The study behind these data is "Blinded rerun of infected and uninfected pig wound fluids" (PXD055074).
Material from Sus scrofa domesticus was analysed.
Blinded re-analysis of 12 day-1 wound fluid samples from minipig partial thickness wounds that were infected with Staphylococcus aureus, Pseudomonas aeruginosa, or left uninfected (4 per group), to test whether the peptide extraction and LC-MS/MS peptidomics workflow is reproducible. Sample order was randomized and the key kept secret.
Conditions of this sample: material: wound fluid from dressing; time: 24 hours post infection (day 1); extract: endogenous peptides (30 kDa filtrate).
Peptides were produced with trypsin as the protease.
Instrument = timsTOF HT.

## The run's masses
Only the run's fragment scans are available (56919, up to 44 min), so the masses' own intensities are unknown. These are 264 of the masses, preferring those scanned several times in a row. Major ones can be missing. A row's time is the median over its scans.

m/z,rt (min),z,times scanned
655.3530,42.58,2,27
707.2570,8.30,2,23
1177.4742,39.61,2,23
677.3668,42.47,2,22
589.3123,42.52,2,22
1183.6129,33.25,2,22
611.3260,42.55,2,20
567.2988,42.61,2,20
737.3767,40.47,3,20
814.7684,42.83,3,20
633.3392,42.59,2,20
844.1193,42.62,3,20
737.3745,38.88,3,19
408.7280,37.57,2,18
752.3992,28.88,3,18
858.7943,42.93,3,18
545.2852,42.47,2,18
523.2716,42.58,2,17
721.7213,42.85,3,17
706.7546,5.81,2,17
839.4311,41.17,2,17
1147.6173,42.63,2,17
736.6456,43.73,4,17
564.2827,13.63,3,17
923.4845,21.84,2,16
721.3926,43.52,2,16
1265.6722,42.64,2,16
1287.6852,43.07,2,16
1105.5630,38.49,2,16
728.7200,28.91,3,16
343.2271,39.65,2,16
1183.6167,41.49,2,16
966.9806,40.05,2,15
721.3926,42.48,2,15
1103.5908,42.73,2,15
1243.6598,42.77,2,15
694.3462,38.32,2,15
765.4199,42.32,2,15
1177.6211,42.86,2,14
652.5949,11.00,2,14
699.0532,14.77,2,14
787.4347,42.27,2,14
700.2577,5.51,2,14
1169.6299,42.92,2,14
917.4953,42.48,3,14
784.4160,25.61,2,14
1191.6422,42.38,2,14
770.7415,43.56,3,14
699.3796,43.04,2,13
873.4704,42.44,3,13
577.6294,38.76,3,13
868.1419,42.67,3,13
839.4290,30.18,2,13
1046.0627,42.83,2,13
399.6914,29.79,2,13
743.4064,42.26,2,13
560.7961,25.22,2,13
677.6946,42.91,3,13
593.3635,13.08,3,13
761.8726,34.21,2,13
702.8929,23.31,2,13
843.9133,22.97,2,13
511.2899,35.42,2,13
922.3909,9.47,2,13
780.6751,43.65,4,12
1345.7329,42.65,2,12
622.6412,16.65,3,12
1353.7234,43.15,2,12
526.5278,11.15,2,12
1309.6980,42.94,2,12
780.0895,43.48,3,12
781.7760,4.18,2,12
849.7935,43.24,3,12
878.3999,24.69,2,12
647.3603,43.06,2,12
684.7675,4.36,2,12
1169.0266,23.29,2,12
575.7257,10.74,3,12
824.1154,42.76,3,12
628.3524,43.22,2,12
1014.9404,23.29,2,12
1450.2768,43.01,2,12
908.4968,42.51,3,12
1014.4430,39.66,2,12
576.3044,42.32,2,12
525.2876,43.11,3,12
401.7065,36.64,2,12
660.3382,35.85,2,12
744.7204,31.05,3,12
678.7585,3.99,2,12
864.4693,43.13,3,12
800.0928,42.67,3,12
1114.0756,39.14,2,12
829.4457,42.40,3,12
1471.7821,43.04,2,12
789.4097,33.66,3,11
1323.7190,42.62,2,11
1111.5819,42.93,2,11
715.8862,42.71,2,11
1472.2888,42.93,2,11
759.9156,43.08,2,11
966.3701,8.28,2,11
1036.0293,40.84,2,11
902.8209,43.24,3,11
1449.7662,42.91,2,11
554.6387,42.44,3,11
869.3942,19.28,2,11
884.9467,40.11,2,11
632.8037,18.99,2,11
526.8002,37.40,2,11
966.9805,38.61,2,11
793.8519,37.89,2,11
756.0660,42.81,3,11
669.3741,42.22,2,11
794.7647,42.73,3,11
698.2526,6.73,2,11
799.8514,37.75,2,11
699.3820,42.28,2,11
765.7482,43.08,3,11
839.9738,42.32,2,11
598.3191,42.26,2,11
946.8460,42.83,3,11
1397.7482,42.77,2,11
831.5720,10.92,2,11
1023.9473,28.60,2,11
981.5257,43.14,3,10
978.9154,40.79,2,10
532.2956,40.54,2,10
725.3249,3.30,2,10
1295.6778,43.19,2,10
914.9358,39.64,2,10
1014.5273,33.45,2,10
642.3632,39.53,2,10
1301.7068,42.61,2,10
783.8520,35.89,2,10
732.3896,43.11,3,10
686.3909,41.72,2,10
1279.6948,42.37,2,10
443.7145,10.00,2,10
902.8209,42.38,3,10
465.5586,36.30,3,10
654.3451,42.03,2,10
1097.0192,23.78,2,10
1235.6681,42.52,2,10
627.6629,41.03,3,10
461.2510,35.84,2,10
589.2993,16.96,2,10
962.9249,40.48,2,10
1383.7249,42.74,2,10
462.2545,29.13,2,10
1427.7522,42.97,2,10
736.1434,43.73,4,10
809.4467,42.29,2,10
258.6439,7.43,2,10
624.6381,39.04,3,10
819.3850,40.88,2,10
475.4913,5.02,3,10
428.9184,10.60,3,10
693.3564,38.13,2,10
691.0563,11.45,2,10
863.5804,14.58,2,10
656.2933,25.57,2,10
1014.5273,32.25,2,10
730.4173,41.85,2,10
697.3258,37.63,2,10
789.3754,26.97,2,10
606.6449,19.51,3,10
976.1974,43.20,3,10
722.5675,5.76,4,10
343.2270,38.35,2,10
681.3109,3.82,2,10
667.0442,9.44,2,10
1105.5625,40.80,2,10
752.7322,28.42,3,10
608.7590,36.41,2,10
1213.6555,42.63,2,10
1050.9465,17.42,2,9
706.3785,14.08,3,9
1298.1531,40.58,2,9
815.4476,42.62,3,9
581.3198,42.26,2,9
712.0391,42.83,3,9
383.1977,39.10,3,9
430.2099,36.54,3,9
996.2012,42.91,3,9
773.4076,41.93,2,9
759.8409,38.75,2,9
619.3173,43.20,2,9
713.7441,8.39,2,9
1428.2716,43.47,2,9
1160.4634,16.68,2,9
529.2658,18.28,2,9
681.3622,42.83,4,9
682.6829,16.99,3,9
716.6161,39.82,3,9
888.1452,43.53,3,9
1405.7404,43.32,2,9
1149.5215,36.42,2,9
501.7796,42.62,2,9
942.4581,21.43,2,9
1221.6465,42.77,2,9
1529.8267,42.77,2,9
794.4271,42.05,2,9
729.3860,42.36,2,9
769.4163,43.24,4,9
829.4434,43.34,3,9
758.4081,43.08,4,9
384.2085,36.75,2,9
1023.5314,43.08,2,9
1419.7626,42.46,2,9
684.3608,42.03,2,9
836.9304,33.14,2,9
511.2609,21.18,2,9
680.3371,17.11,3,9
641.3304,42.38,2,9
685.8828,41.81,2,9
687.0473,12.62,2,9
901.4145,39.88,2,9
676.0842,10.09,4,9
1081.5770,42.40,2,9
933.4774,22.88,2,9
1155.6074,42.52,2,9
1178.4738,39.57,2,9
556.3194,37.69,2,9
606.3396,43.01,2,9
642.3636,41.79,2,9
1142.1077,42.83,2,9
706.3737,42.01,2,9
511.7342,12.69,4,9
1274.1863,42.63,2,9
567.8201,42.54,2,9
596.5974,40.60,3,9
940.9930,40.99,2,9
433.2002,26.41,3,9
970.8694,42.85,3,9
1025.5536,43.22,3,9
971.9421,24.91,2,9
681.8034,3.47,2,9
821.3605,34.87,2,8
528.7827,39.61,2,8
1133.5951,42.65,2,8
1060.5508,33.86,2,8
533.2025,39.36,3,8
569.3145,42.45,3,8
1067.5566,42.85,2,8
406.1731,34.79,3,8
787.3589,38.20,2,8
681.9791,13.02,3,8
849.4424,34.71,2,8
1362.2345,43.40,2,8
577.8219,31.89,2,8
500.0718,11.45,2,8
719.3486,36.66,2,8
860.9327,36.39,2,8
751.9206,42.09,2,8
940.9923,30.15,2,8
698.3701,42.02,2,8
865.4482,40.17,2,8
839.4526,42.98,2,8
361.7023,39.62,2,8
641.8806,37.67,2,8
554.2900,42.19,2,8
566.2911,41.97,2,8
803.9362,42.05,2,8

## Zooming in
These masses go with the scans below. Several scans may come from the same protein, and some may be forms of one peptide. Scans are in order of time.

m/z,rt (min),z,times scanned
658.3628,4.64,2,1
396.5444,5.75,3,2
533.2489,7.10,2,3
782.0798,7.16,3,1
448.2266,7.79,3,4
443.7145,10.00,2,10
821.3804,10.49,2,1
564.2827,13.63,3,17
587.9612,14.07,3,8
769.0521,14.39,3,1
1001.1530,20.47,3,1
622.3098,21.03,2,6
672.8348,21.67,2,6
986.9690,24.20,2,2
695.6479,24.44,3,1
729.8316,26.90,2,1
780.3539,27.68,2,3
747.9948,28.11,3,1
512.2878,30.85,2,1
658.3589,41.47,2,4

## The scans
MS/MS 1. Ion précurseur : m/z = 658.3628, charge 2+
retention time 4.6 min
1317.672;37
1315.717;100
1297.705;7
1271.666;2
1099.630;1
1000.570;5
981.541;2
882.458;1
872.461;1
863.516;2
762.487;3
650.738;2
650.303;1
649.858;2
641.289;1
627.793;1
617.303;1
Fragment matches:
  762.487 y7
  863.516 y8
  1000.570 y9
  1099.630 y10
  641.289 b6
  882.458 b8
  981.541 b9
  649.858 parent-NH3^2
  1315.717 parent
Match: SEVHTSKLVTSK - 90%
From: Fibrinogen alpha chain (A0A8D0SKY3)

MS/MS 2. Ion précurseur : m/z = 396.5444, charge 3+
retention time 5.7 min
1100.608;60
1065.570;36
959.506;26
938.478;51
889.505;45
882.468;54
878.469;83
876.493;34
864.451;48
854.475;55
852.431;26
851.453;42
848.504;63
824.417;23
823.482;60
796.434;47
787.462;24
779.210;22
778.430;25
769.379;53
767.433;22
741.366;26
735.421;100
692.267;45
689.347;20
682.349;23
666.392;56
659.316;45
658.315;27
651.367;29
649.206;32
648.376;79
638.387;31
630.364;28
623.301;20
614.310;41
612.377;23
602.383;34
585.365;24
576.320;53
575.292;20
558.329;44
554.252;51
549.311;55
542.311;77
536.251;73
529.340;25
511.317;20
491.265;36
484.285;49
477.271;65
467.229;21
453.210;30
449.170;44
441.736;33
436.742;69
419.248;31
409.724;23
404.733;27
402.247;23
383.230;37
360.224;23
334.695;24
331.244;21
Fragment matches:
  419.248 y4
  735.421 y7
  436.742 y8^2
  1100.608 y10
  453.210 b4
  554.252 b5
  769.379 b7
  882.468 b8
  441.736 b8^2
  491.265 b9^2
  529.340 y5-H2O
  854.475 y8-H2O
  477.271 y9-H2O^2
  536.251 b5-H2O
  864.451 b8-H2O
  1065.570 b10-NH3
Match: SEVHTSKLVTS - 99%
From: Fibrinogen alpha chain (A0A8D0SKY3)

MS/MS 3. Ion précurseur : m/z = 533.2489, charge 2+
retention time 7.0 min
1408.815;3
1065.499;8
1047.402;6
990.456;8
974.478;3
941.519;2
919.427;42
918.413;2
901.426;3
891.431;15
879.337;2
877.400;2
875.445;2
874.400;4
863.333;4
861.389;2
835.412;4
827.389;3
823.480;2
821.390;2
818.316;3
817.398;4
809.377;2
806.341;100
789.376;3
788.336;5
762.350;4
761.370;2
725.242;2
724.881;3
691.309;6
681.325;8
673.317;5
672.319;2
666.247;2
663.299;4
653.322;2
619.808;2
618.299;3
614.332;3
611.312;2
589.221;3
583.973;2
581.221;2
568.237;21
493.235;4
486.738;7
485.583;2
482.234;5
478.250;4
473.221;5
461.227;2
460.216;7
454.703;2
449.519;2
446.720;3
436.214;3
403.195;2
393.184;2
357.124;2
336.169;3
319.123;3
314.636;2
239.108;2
Fragment matches:
  673.317 y8
  827.389 y10
  336.169 b3
  393.184 b4
  691.309 b8
  806.341 b9
  919.427 b10
  460.216 b10^2
  990.456 b11
  809.377 y10-H2O
  788.336 b9-H2O
  901.426 b10-H2O
  486.738 b11-H2O^2
  891.431 a10
  1065.499 parent
Match: THPGGPGSDLAG - 99%
From: a variant or close relative of Fibrinogen alpha chain (A0A8D0SKY3)

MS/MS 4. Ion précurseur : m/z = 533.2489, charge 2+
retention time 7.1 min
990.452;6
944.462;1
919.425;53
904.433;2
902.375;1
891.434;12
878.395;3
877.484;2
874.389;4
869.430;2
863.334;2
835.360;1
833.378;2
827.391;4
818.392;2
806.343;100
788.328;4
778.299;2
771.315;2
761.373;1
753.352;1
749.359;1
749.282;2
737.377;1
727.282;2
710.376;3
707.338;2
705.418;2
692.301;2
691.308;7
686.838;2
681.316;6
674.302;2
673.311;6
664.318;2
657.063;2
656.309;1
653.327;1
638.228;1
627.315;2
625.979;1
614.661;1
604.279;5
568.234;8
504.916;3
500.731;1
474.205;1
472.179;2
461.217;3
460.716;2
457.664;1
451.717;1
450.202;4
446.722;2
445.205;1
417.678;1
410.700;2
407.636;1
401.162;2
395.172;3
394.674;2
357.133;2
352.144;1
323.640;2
Same precursor as scan 3 and at about the same time. Recurring here: that scan's b8, b9, b10, b11, y8 and y10.
Fragment matches:
  673.311 y8
  827.391 y10
  450.202 b5
  604.279 b7
  691.308 b8
  806.343 b9
  919.425 b10
  990.452 b11
  788.328 b9-H2O
  394.674 b9-H2O^2
Match: THPGGPGSDLAG - 99%
From: a variant or close relative of Fibrinogen alpha chain (A0A8D0SKY3)

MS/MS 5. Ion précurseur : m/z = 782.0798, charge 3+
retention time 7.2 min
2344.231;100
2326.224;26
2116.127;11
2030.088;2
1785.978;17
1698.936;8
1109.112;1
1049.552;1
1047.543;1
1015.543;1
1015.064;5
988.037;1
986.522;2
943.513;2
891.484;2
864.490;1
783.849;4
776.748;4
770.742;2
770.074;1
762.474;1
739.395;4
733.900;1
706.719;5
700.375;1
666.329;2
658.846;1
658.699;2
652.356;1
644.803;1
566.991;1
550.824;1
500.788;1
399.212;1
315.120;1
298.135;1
Fragment matches:
  762.474 y7
  500.788 y9^2
  1698.936 y16
  1785.978 y17
  986.522 y19^2
  1015.064 y20^2
  2116.127 y21
  1049.552 y21-H2O^2
  298.135 b3-H2O
  1047.543 b21-NH3^2
  2344.231 parent
Match: EVSGSVSPGTKSEVHTSKLVTSK - 90%
From: Fibrinogen alpha chain (A0A8D0SKY3)

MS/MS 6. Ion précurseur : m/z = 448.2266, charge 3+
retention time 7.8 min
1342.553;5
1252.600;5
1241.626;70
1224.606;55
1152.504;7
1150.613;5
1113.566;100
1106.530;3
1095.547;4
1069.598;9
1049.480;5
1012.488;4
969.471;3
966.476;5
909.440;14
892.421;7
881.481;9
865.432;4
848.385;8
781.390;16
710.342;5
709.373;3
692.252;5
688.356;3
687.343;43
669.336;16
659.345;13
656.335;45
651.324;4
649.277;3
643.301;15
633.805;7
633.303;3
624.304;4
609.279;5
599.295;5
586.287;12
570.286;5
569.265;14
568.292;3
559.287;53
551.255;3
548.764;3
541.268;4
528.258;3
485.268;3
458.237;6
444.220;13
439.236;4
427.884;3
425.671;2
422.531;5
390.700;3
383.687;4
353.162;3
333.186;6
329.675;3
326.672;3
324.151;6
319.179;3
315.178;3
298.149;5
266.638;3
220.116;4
Fragment matches:
  333.186 y2
  559.287 y4
  656.335 y5
  1113.566 y9
  1241.626 y10
  586.287 b5
  687.343 b6
  315.178 y2-H2O
  444.220 y3-H2O
  541.268 y4-H2O
  1095.547 y9-H2O
  548.764 y9-NH3^2
  1224.606 y10-NH3
  439.236 b4-H2O
  568.292 b5-H2O
  569.265 b5-NH3
  669.336 b6-H2O
  659.345 a6
  458.237 int. ARET
Match: TQARETPPEWK - 99%
From: Fibrinogen alpha chain (A0A8D0SKY3)

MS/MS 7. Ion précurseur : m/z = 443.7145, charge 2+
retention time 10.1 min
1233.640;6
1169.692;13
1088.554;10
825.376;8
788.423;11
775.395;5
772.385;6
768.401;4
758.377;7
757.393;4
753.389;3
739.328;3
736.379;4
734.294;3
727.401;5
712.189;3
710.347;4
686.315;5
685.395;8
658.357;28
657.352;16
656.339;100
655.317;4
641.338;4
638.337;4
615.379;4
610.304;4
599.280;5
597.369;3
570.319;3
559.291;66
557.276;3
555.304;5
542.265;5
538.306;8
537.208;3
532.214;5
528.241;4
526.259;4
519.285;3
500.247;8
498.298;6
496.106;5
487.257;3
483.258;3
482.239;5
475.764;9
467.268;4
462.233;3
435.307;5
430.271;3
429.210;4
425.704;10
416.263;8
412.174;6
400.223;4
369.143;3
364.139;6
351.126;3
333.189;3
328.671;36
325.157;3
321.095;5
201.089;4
Relative to scan 6, the neutral mass is about 456.24 Da lighter. Recurring here: that scan's y2, y4 and y5.
Fragment matches:
  333.189 y2
  462.233 y3
  559.291 y4
  656.339 y5
  328.671 y5^2
  757.393 y6
  542.265 y4-NH3
  638.337 y5-H2O
Match: ETPPEWK - 98%
From: Fibrinogen alpha chain (A0A8D0SKY3)

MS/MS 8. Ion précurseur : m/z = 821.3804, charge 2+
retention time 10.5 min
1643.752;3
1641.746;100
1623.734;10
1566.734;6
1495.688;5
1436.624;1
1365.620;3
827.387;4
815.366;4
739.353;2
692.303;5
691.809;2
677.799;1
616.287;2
Compared with scan 3, the neutral mass is about 576.26 Da heavier. Shared peaks include that scan's y10. Shifted by that mass: scan 3's b10 to 1495.688 (b15 here), b11 to 1566.734 (b16 here).
Fragment matches:
  616.287 y7
  827.387 y10
  1365.620 y15
  815.366 b7
  691.809 b14^2
  1495.688 b15
  1566.734 b16
  739.353 b15-H2O^2
  1641.746 parent
Match: EFDGKTHPGGPGSDLAG - 90%
From: a variant or close relative of Fibrinogen alpha chain (A0A8D0SKY3)

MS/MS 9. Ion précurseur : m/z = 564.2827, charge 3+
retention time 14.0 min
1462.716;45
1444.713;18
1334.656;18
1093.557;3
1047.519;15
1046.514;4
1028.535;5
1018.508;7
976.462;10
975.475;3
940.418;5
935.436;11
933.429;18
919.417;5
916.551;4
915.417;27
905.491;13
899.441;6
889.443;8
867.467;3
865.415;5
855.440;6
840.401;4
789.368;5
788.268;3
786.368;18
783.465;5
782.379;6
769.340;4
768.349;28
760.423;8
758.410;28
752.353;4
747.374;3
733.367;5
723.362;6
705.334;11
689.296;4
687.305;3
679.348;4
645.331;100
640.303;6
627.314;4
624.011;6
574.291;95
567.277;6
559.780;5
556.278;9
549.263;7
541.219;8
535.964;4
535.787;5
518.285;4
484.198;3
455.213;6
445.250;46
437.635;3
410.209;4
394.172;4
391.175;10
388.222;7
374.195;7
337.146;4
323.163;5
Fragment matches:
  445.250 y5
  574.291 y6
  645.331 y7
  323.163 y7^2
  758.410 y8
  905.491 y9
  1334.656 y13
  1462.716 y14
  786.368 b7
  933.429 b8
  1046.514 b9
  556.278 y6-H2O
  627.314 y7-H2O
  1444.713 y14-H2O
  723.362 y14-NH3^2
  640.303 b6-NH3
  768.349 b7-H2O
  769.340 b7-NH3
  915.417 b8-H2O
Match: EVQDKGEFLAEGGGVR - 90%
From: Fibrinogen alpha chain (A0A8D0SKY3)

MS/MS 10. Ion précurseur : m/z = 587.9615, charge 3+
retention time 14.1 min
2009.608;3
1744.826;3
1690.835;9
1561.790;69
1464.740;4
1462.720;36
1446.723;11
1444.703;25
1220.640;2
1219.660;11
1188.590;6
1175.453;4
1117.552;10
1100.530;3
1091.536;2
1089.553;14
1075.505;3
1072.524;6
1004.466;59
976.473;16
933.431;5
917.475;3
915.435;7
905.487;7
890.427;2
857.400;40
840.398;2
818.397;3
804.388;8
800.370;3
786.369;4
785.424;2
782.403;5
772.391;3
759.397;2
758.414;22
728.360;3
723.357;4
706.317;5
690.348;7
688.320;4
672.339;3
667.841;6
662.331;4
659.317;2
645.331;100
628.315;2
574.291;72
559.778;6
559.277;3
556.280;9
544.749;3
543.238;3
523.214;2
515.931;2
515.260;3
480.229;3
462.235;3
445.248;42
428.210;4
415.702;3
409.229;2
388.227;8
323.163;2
Against scan 9, the neutral mass is about 71.04 Da heavier. The peaks in common include that scan's y5, y6, y7, y7^2, y8, y9 and y14. Shifted by that mass: that scan's b7 to 857.400 (b8 here), b8 to 1004.466 (b9 here), b9 to 1117.552 (b10 here).
Fragment matches:
  388.227 y4
  445.248 y5
  574.291 y6
  645.331 y7
  323.163 y7^2
  758.414 y8
  905.487 y9
  1091.536 y11
  1219.660 y12
  667.841 y13^2
  1462.720 y14
  1561.790 y15
  1690.835 y16
  428.210 b4
  543.238 b5
  728.360 b7
  857.400 b8
  1004.466 b9
  1117.552 b10
  559.277 b10^2
  1188.590 b11
  659.317 b12^2
  556.280 y6-H2O
  628.315 y7-NH3
  1444.703 y14-H2O
  723.357 y14-NH3^2
  772.391 y15-H2O^2
  1100.530 b10-NH3
  976.473 a9
  1089.553 a10
  462.235 int. KGEF
Match: AEVQDKGEFLAEGGGVR - 99%
From: Fibrinogen alpha chain (A0A8D0SKY3)

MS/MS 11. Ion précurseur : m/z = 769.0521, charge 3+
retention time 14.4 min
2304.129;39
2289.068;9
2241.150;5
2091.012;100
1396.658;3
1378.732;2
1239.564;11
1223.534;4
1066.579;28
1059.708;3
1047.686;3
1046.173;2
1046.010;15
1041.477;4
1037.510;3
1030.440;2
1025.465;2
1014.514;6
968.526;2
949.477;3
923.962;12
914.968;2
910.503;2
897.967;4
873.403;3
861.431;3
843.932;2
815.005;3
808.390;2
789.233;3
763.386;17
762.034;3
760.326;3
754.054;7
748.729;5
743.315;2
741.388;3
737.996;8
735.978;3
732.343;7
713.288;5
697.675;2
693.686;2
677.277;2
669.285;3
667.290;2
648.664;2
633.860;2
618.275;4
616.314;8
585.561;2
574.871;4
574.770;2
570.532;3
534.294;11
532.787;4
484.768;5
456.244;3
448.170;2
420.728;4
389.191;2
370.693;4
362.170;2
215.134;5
Fragment matches:
  362.170 y3
  1041.477 y10
  1239.564 y12
  910.503 b9
  1066.579 b11
  1378.732 b15
  923.962 b19^2
  2091.012 b21
  1046.010 b21^2
  914.968 b19-H2O^2
  1037.510 b21-NH3^2
  763.386 parent-NH3^3
  713.288 int. PQENPM(ox)
Match: KKPGEEAVAGVPTGGPQENPM(ox)PV - 85%
From: Cytochrome b-245 light chain (CYBA, A0A0B8RVY9)

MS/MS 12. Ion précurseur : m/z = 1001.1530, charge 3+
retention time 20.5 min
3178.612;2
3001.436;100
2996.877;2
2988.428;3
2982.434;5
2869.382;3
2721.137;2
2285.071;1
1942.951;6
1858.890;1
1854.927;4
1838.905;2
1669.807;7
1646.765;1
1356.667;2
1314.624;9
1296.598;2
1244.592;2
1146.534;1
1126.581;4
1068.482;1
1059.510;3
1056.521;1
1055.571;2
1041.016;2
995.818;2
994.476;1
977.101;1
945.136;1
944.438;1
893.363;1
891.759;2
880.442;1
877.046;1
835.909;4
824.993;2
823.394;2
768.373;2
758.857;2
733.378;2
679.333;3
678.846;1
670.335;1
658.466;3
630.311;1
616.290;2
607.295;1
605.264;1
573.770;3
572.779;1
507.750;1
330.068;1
Fragment matches:
  1059.510 y10
  1146.534 y11
  573.770 y11^2
  630.311 y12^2
  1356.667 y13
  678.846 y13^2
  1669.807 y16
  944.438 b10
  572.779 b12^2
  616.290 b13^2
  758.857 b16^2
  823.394 b17^2
  1942.951 b20
  2285.071 b24
  2869.382 b29
  670.335 y13-NH3^2
  607.295 b13-H2O^2
  1314.624 b14-H2O
  1838.905 b19-NH3
  3001.436 parent
Match: RGSVDTGPSSSLSTPSEPLSPASSLGEERN - 90%
From: Glycogen [starch] synthase (A0A8D0UKD8)

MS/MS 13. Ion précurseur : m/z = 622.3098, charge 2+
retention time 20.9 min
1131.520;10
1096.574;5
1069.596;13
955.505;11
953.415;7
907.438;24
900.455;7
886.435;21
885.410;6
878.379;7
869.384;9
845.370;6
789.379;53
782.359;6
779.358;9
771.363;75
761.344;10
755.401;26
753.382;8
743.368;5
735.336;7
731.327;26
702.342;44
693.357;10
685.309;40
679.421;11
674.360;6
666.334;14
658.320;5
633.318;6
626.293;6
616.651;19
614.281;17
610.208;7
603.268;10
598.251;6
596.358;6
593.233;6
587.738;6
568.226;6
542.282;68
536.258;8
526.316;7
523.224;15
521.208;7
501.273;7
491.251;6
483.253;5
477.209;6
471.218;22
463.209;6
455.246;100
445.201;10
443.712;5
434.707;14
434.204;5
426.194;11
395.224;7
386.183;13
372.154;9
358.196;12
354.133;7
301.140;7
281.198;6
Fragment matches:
  358.196 y3
  455.246 y4
  542.282 y5
  755.401 y7
  955.505 y9
  603.268 b7
  702.342 b8
  789.379 b9
  886.435 b10
  1096.574 b12
  372.154 b5-H2O
  471.218 b6-H2O
  685.309 b8-NH3
  771.363 b9-H2O
  869.384 b10-NH3
Match: SGGSTVNVSPPLE - 99%
From: Prothrombin (F2, Q19AZ8)

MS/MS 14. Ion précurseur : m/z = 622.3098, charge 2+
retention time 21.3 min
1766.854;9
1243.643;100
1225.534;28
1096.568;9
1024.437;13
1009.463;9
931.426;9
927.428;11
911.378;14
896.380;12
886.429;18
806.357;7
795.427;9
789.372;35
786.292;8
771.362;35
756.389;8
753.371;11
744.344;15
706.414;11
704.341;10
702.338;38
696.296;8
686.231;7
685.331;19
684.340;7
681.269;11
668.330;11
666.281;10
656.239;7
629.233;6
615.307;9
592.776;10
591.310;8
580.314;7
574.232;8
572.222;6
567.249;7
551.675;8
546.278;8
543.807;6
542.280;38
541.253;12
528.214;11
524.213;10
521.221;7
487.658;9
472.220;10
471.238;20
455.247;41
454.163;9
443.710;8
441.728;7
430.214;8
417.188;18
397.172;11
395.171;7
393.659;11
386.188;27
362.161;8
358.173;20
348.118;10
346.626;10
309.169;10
The same precursor as scan 13 and at about the same time. Recurring here: scan 13's b8, b9, b10, b12, y4 and y5.
Fragment matches:
  455.247 y4
  542.280 y5
  702.338 b8
  789.372 b9
  886.429 b10
  1096.568 b12
  684.340 b8-H2O
  771.362 b9-H2O
Match: SGGSTVNVSPPLE - 85%
From: Prothrombin (F2, Q19AZ8)

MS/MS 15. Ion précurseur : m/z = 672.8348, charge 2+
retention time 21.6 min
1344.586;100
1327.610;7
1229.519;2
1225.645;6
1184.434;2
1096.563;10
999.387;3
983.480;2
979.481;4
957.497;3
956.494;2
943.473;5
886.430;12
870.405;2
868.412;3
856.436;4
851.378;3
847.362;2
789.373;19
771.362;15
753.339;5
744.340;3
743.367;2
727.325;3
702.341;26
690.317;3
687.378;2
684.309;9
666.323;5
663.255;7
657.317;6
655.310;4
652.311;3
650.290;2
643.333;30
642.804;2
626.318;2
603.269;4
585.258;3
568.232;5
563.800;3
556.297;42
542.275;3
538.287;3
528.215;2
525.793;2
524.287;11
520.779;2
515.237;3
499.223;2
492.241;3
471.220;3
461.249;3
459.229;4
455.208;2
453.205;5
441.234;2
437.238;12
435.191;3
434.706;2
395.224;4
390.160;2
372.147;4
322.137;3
Relative to scan 13, the neutral mass is about 101.05 Da heavier. The peaks in common include that scan's b7, b8, b9, b10 and b12. Moved by the same mass: that scan's y4 to 556.297 (y5 here), y5 to 643.333 (y6 here), y7 to 856.436 (y8 here).
Fragment matches:
  556.297 y5
  643.333 y6
  856.436 y8
  390.160 b5
  603.269 b7
  702.341 b8
  789.373 b9
  886.430 b10
  983.480 b11
  1096.563 b12
  441.234 y4-H2O
  538.287 y5-H2O
  372.147 b5-H2O
  471.220 b6-H2O
  585.258 b7-H2O
  771.362 b9-H2O
  868.412 b10-H2O
  437.238 int. PPLE
Match: SGGSTVNVSPPLET - 99%
From: Prothrombin (F2, Q19AZ8)

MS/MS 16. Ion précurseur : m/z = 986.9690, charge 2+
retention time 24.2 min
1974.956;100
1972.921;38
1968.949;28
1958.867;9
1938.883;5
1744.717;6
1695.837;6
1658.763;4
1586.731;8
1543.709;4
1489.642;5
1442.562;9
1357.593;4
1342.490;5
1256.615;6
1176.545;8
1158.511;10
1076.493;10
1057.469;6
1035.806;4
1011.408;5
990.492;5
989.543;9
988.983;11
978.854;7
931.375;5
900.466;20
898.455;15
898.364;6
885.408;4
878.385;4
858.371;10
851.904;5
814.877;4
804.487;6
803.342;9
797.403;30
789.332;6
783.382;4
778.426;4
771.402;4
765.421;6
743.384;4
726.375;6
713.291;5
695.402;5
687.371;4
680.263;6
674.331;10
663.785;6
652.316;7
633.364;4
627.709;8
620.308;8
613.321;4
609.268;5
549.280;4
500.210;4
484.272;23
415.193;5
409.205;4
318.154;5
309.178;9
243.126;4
Fragment matches:
  484.272 y5
  613.321 y6
  797.403 y8
  898.455 y9
  1176.545 b13
  1489.642 b16
  1586.731 b17
  1057.469 b12-H2O
  1158.511 b13-H2O
Match: GSVDTGPSSSLSTPSEPLSPA - 55%
From: Glycogen [starch] synthase (A0A8D0UKD8), if the peptide is right

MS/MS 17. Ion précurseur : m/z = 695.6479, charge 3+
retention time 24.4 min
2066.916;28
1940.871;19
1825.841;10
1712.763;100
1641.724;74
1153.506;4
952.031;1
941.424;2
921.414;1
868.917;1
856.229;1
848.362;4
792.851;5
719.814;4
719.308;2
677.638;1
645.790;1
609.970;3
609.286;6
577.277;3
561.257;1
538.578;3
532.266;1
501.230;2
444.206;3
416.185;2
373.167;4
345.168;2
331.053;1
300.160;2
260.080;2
Fragment matches:
  941.424 y9
  1153.506 y11
  645.790 y12^2
  719.308 y13^2
  792.851 y14^2
  1641.724 y15
  1712.763 y16
  1825.841 y17
  609.286 y17^3
  1940.871 y18
  373.167 b4
  444.206 b5
  501.230 b6
  848.362 y16-NH3^2
Match: GSDLAGFFHPDGPEYSSSSK - 90%
From: a variant or close relative of Fibrinogen alpha chain (A0A8D0SKY3)

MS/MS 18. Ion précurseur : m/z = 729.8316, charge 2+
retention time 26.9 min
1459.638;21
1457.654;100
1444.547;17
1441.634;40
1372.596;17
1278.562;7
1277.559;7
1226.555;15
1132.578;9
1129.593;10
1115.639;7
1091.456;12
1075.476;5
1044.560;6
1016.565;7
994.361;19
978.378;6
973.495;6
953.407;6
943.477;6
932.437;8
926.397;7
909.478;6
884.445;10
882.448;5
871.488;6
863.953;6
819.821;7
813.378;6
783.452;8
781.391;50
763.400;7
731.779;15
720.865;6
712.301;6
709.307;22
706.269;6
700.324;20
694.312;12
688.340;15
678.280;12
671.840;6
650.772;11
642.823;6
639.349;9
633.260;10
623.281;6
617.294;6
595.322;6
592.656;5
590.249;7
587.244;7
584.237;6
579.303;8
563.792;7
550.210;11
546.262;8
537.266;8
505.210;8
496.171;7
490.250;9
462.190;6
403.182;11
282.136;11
Fragment matches:
  537.266 y4
  781.391 y6
  550.210 b5
  678.280 b6
Match: TADDFQPFFNEK - 55%
From: Prothrombin (F2, Q19AZ8), if the peptide is right

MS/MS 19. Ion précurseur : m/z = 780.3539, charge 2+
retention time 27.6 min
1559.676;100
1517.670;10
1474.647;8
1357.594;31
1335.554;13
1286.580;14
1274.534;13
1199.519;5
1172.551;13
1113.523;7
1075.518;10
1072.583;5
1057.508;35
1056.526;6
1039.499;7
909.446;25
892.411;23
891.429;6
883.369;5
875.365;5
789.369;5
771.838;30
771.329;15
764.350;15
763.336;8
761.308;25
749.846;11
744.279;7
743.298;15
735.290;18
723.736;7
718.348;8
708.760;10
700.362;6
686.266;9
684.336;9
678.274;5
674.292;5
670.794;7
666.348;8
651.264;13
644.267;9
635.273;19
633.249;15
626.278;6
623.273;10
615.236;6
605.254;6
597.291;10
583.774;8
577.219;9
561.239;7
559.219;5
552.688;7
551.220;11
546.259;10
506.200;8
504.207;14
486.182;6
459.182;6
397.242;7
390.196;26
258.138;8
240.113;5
Fragment matches:
  390.196 y3
  684.336 y5
  909.446 y7
  1056.526 y8
  1286.580 y10
  1357.594 y11
  651.264 b6
  764.350 y6-NH3
  891.429 y7-H2O
  892.411 y7-NH3
  1039.499 y8-NH3
  635.273 y10-NH3^2
  670.794 y11-NH3^2
  486.182 b5-H2O
  633.249 b6-H2O
  761.308 b7-H2O
  771.838 parent-NH3^2
Match: TTADDFQPFFNEK - 99%
From: Prothrombin (F2, Q19AZ8)

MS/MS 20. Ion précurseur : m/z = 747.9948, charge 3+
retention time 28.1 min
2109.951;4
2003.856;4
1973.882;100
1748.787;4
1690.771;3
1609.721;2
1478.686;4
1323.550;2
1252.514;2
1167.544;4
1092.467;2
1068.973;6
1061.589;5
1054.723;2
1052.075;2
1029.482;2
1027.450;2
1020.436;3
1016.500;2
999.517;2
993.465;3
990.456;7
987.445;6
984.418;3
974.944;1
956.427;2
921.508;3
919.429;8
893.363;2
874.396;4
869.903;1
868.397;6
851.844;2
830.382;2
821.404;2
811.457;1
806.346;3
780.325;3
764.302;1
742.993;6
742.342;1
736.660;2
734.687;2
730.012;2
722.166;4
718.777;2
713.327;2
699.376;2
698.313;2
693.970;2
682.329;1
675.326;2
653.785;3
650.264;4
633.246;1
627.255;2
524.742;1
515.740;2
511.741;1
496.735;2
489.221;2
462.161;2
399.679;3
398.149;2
Relative to scan 3, the neutral mass is about 1176.48 Da heavier. The peaks in common include scan 3's b9, b10 and b11. Shifted by that mass: that scan's y10 to 2003.856 (y20 here).
Fragment matches:
  398.149 y3
  764.302 y7
  1252.514 y11
  1323.550 y12
  2003.856 y20
  806.346 b9
  919.429 b10
  990.456 b11
  1478.686 b15
  1690.771 b17
  874.396 b18^2
  1973.882 b20
  987.445 b20^2
  1068.973 b21^2
  1029.482 b12-H2O
  489.221 int. GFFH
Match: THPGGPGSDLAGFFHPDGPEYS - 90%
From: a variant or close relative of Fibrinogen alpha chain (A0A8D0SKY3)

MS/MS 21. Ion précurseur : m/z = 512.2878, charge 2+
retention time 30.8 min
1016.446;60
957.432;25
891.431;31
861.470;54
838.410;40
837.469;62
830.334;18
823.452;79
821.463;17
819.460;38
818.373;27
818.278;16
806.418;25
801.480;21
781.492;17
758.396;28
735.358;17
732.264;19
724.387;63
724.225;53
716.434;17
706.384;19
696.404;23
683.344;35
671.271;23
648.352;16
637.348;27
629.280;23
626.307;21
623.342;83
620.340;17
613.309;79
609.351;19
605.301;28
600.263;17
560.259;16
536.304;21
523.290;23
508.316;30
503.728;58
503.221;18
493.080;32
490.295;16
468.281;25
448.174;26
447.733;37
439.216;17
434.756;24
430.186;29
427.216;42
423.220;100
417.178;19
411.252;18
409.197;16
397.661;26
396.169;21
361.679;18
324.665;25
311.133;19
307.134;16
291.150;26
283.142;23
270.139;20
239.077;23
Fragment matches:
  613.309 y6
  823.452 y8
  411.252 b4
  508.316 b5
  623.342 b6
  837.469 b8
  490.295 b5-H2O
  819.460 b8-H2O
  423.220 int. PLPD
  427.216 int. PDIT
  536.304 int. PLPDI
Match: ISPLPDITPA - 95%
From: Fibrinogen alpha chain (A0A8D0SKY3)

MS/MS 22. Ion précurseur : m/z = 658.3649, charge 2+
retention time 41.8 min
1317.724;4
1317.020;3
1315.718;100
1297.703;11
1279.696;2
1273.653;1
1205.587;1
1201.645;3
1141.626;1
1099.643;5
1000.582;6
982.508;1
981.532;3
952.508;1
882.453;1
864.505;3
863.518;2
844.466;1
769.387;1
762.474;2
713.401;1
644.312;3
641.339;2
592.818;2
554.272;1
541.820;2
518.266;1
Same precursor as scan 1, but 37 min later. Shared peaks include that scan's b8, b9, y7, y8, y9 and y10.
Fragment matches:
  762.474 y7
  863.518 y8
  1000.582 y9
  1099.643 y10
  769.387 b7
  882.453 b8
  981.532 b9
  541.820 y10-NH3^2
  1315.718 parent
Match: SEVHTSKLVTSK - 90%
From: Fibrinogen alpha chain (A0A8D0SKY3)

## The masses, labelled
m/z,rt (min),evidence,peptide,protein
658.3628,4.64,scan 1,SEVHTSKLVTSK,Fibrinogen alpha chain (A0A8D0SKY3)
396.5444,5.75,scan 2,SEVHTSKLVTS,Fibrinogen alpha chain (A0A8D0SKY3)
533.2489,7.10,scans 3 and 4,THPGGPGSDLAG,a variant or close relative of Fibrinogen alpha chain (A0A8D0SKY3)
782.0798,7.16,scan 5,EVSGSVSPGTKSEVHTSKLVTSK,Fibrinogen alpha chain (A0A8D0SKY3)
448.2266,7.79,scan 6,TQARETPPEWK,Fibrinogen alpha chain (A0A8D0SKY3)
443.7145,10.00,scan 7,ETPPEWK,Fibrinogen alpha chain (A0A8D0SKY3)
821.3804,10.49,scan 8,EFDGKTHPGGPGSDLAG,a variant or close relative of Fibrinogen alpha chain (A0A8D0SKY3)
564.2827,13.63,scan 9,EVQDKGEFLAEGGGVR,Fibrinogen alpha chain (A0A8D0SKY3)
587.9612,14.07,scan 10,AEVQDKGEFLAEGGGVR,Fibrinogen alpha chain (A0A8D0SKY3)
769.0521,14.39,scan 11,KKPGEEAVAGVPTGGPQENPM(ox)PV,CYBA
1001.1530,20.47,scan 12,RGSVDTGPSSSLSTPSEPLSPASSLGEERN,Glycogen [starch] synthase (A0A8D0UKD8)
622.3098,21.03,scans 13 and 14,SGGSTVNVSPPLE,F2
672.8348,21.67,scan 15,SGGSTVNVSPPLET,F2
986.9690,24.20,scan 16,GSVDTGPSSSLSTPSEPLSPA (uncertain),"Glycogen [starch] synthase (A0A8D0UKD8), if the peptide is right"
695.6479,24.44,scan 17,GSDLAGFFHPDGPEYSSSSK,a variant or close relative of Fibrinogen alpha chain (A0A8D0SKY3)
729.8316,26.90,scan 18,TADDFQPFFNEK (uncertain),"F2, if the peptide is right"
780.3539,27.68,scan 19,TTADDFQPFFNEK,F2
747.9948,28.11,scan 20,THPGGPGSDLAGFFHPDGPEYS,a variant or close relative of Fibrinogen alpha chain (A0A8D0SKY3)
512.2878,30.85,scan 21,ISPLPDITPA,Fibrinogen alpha chain (A0A8D0SKY3)
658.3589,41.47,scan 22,SEVHTSKLVTSK,Fibrinogen alpha chain (A0A8D0SKY3)

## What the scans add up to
- Scans 1, 2, 3, 4, 5, 6, 7, 8, 9, 10, 17, 20, 21 and 22: 12 peptides of Fibrinogen alpha chain (A0A8D0SKY3) or of its close relatives.
- Scans 13, 14, 15 and 19: 3 peptides of Prothrombin (F2, Q19AZ8). These scans cover residues 200-213 and 316-328 of its 623 residues. Scan 18 may belong here too.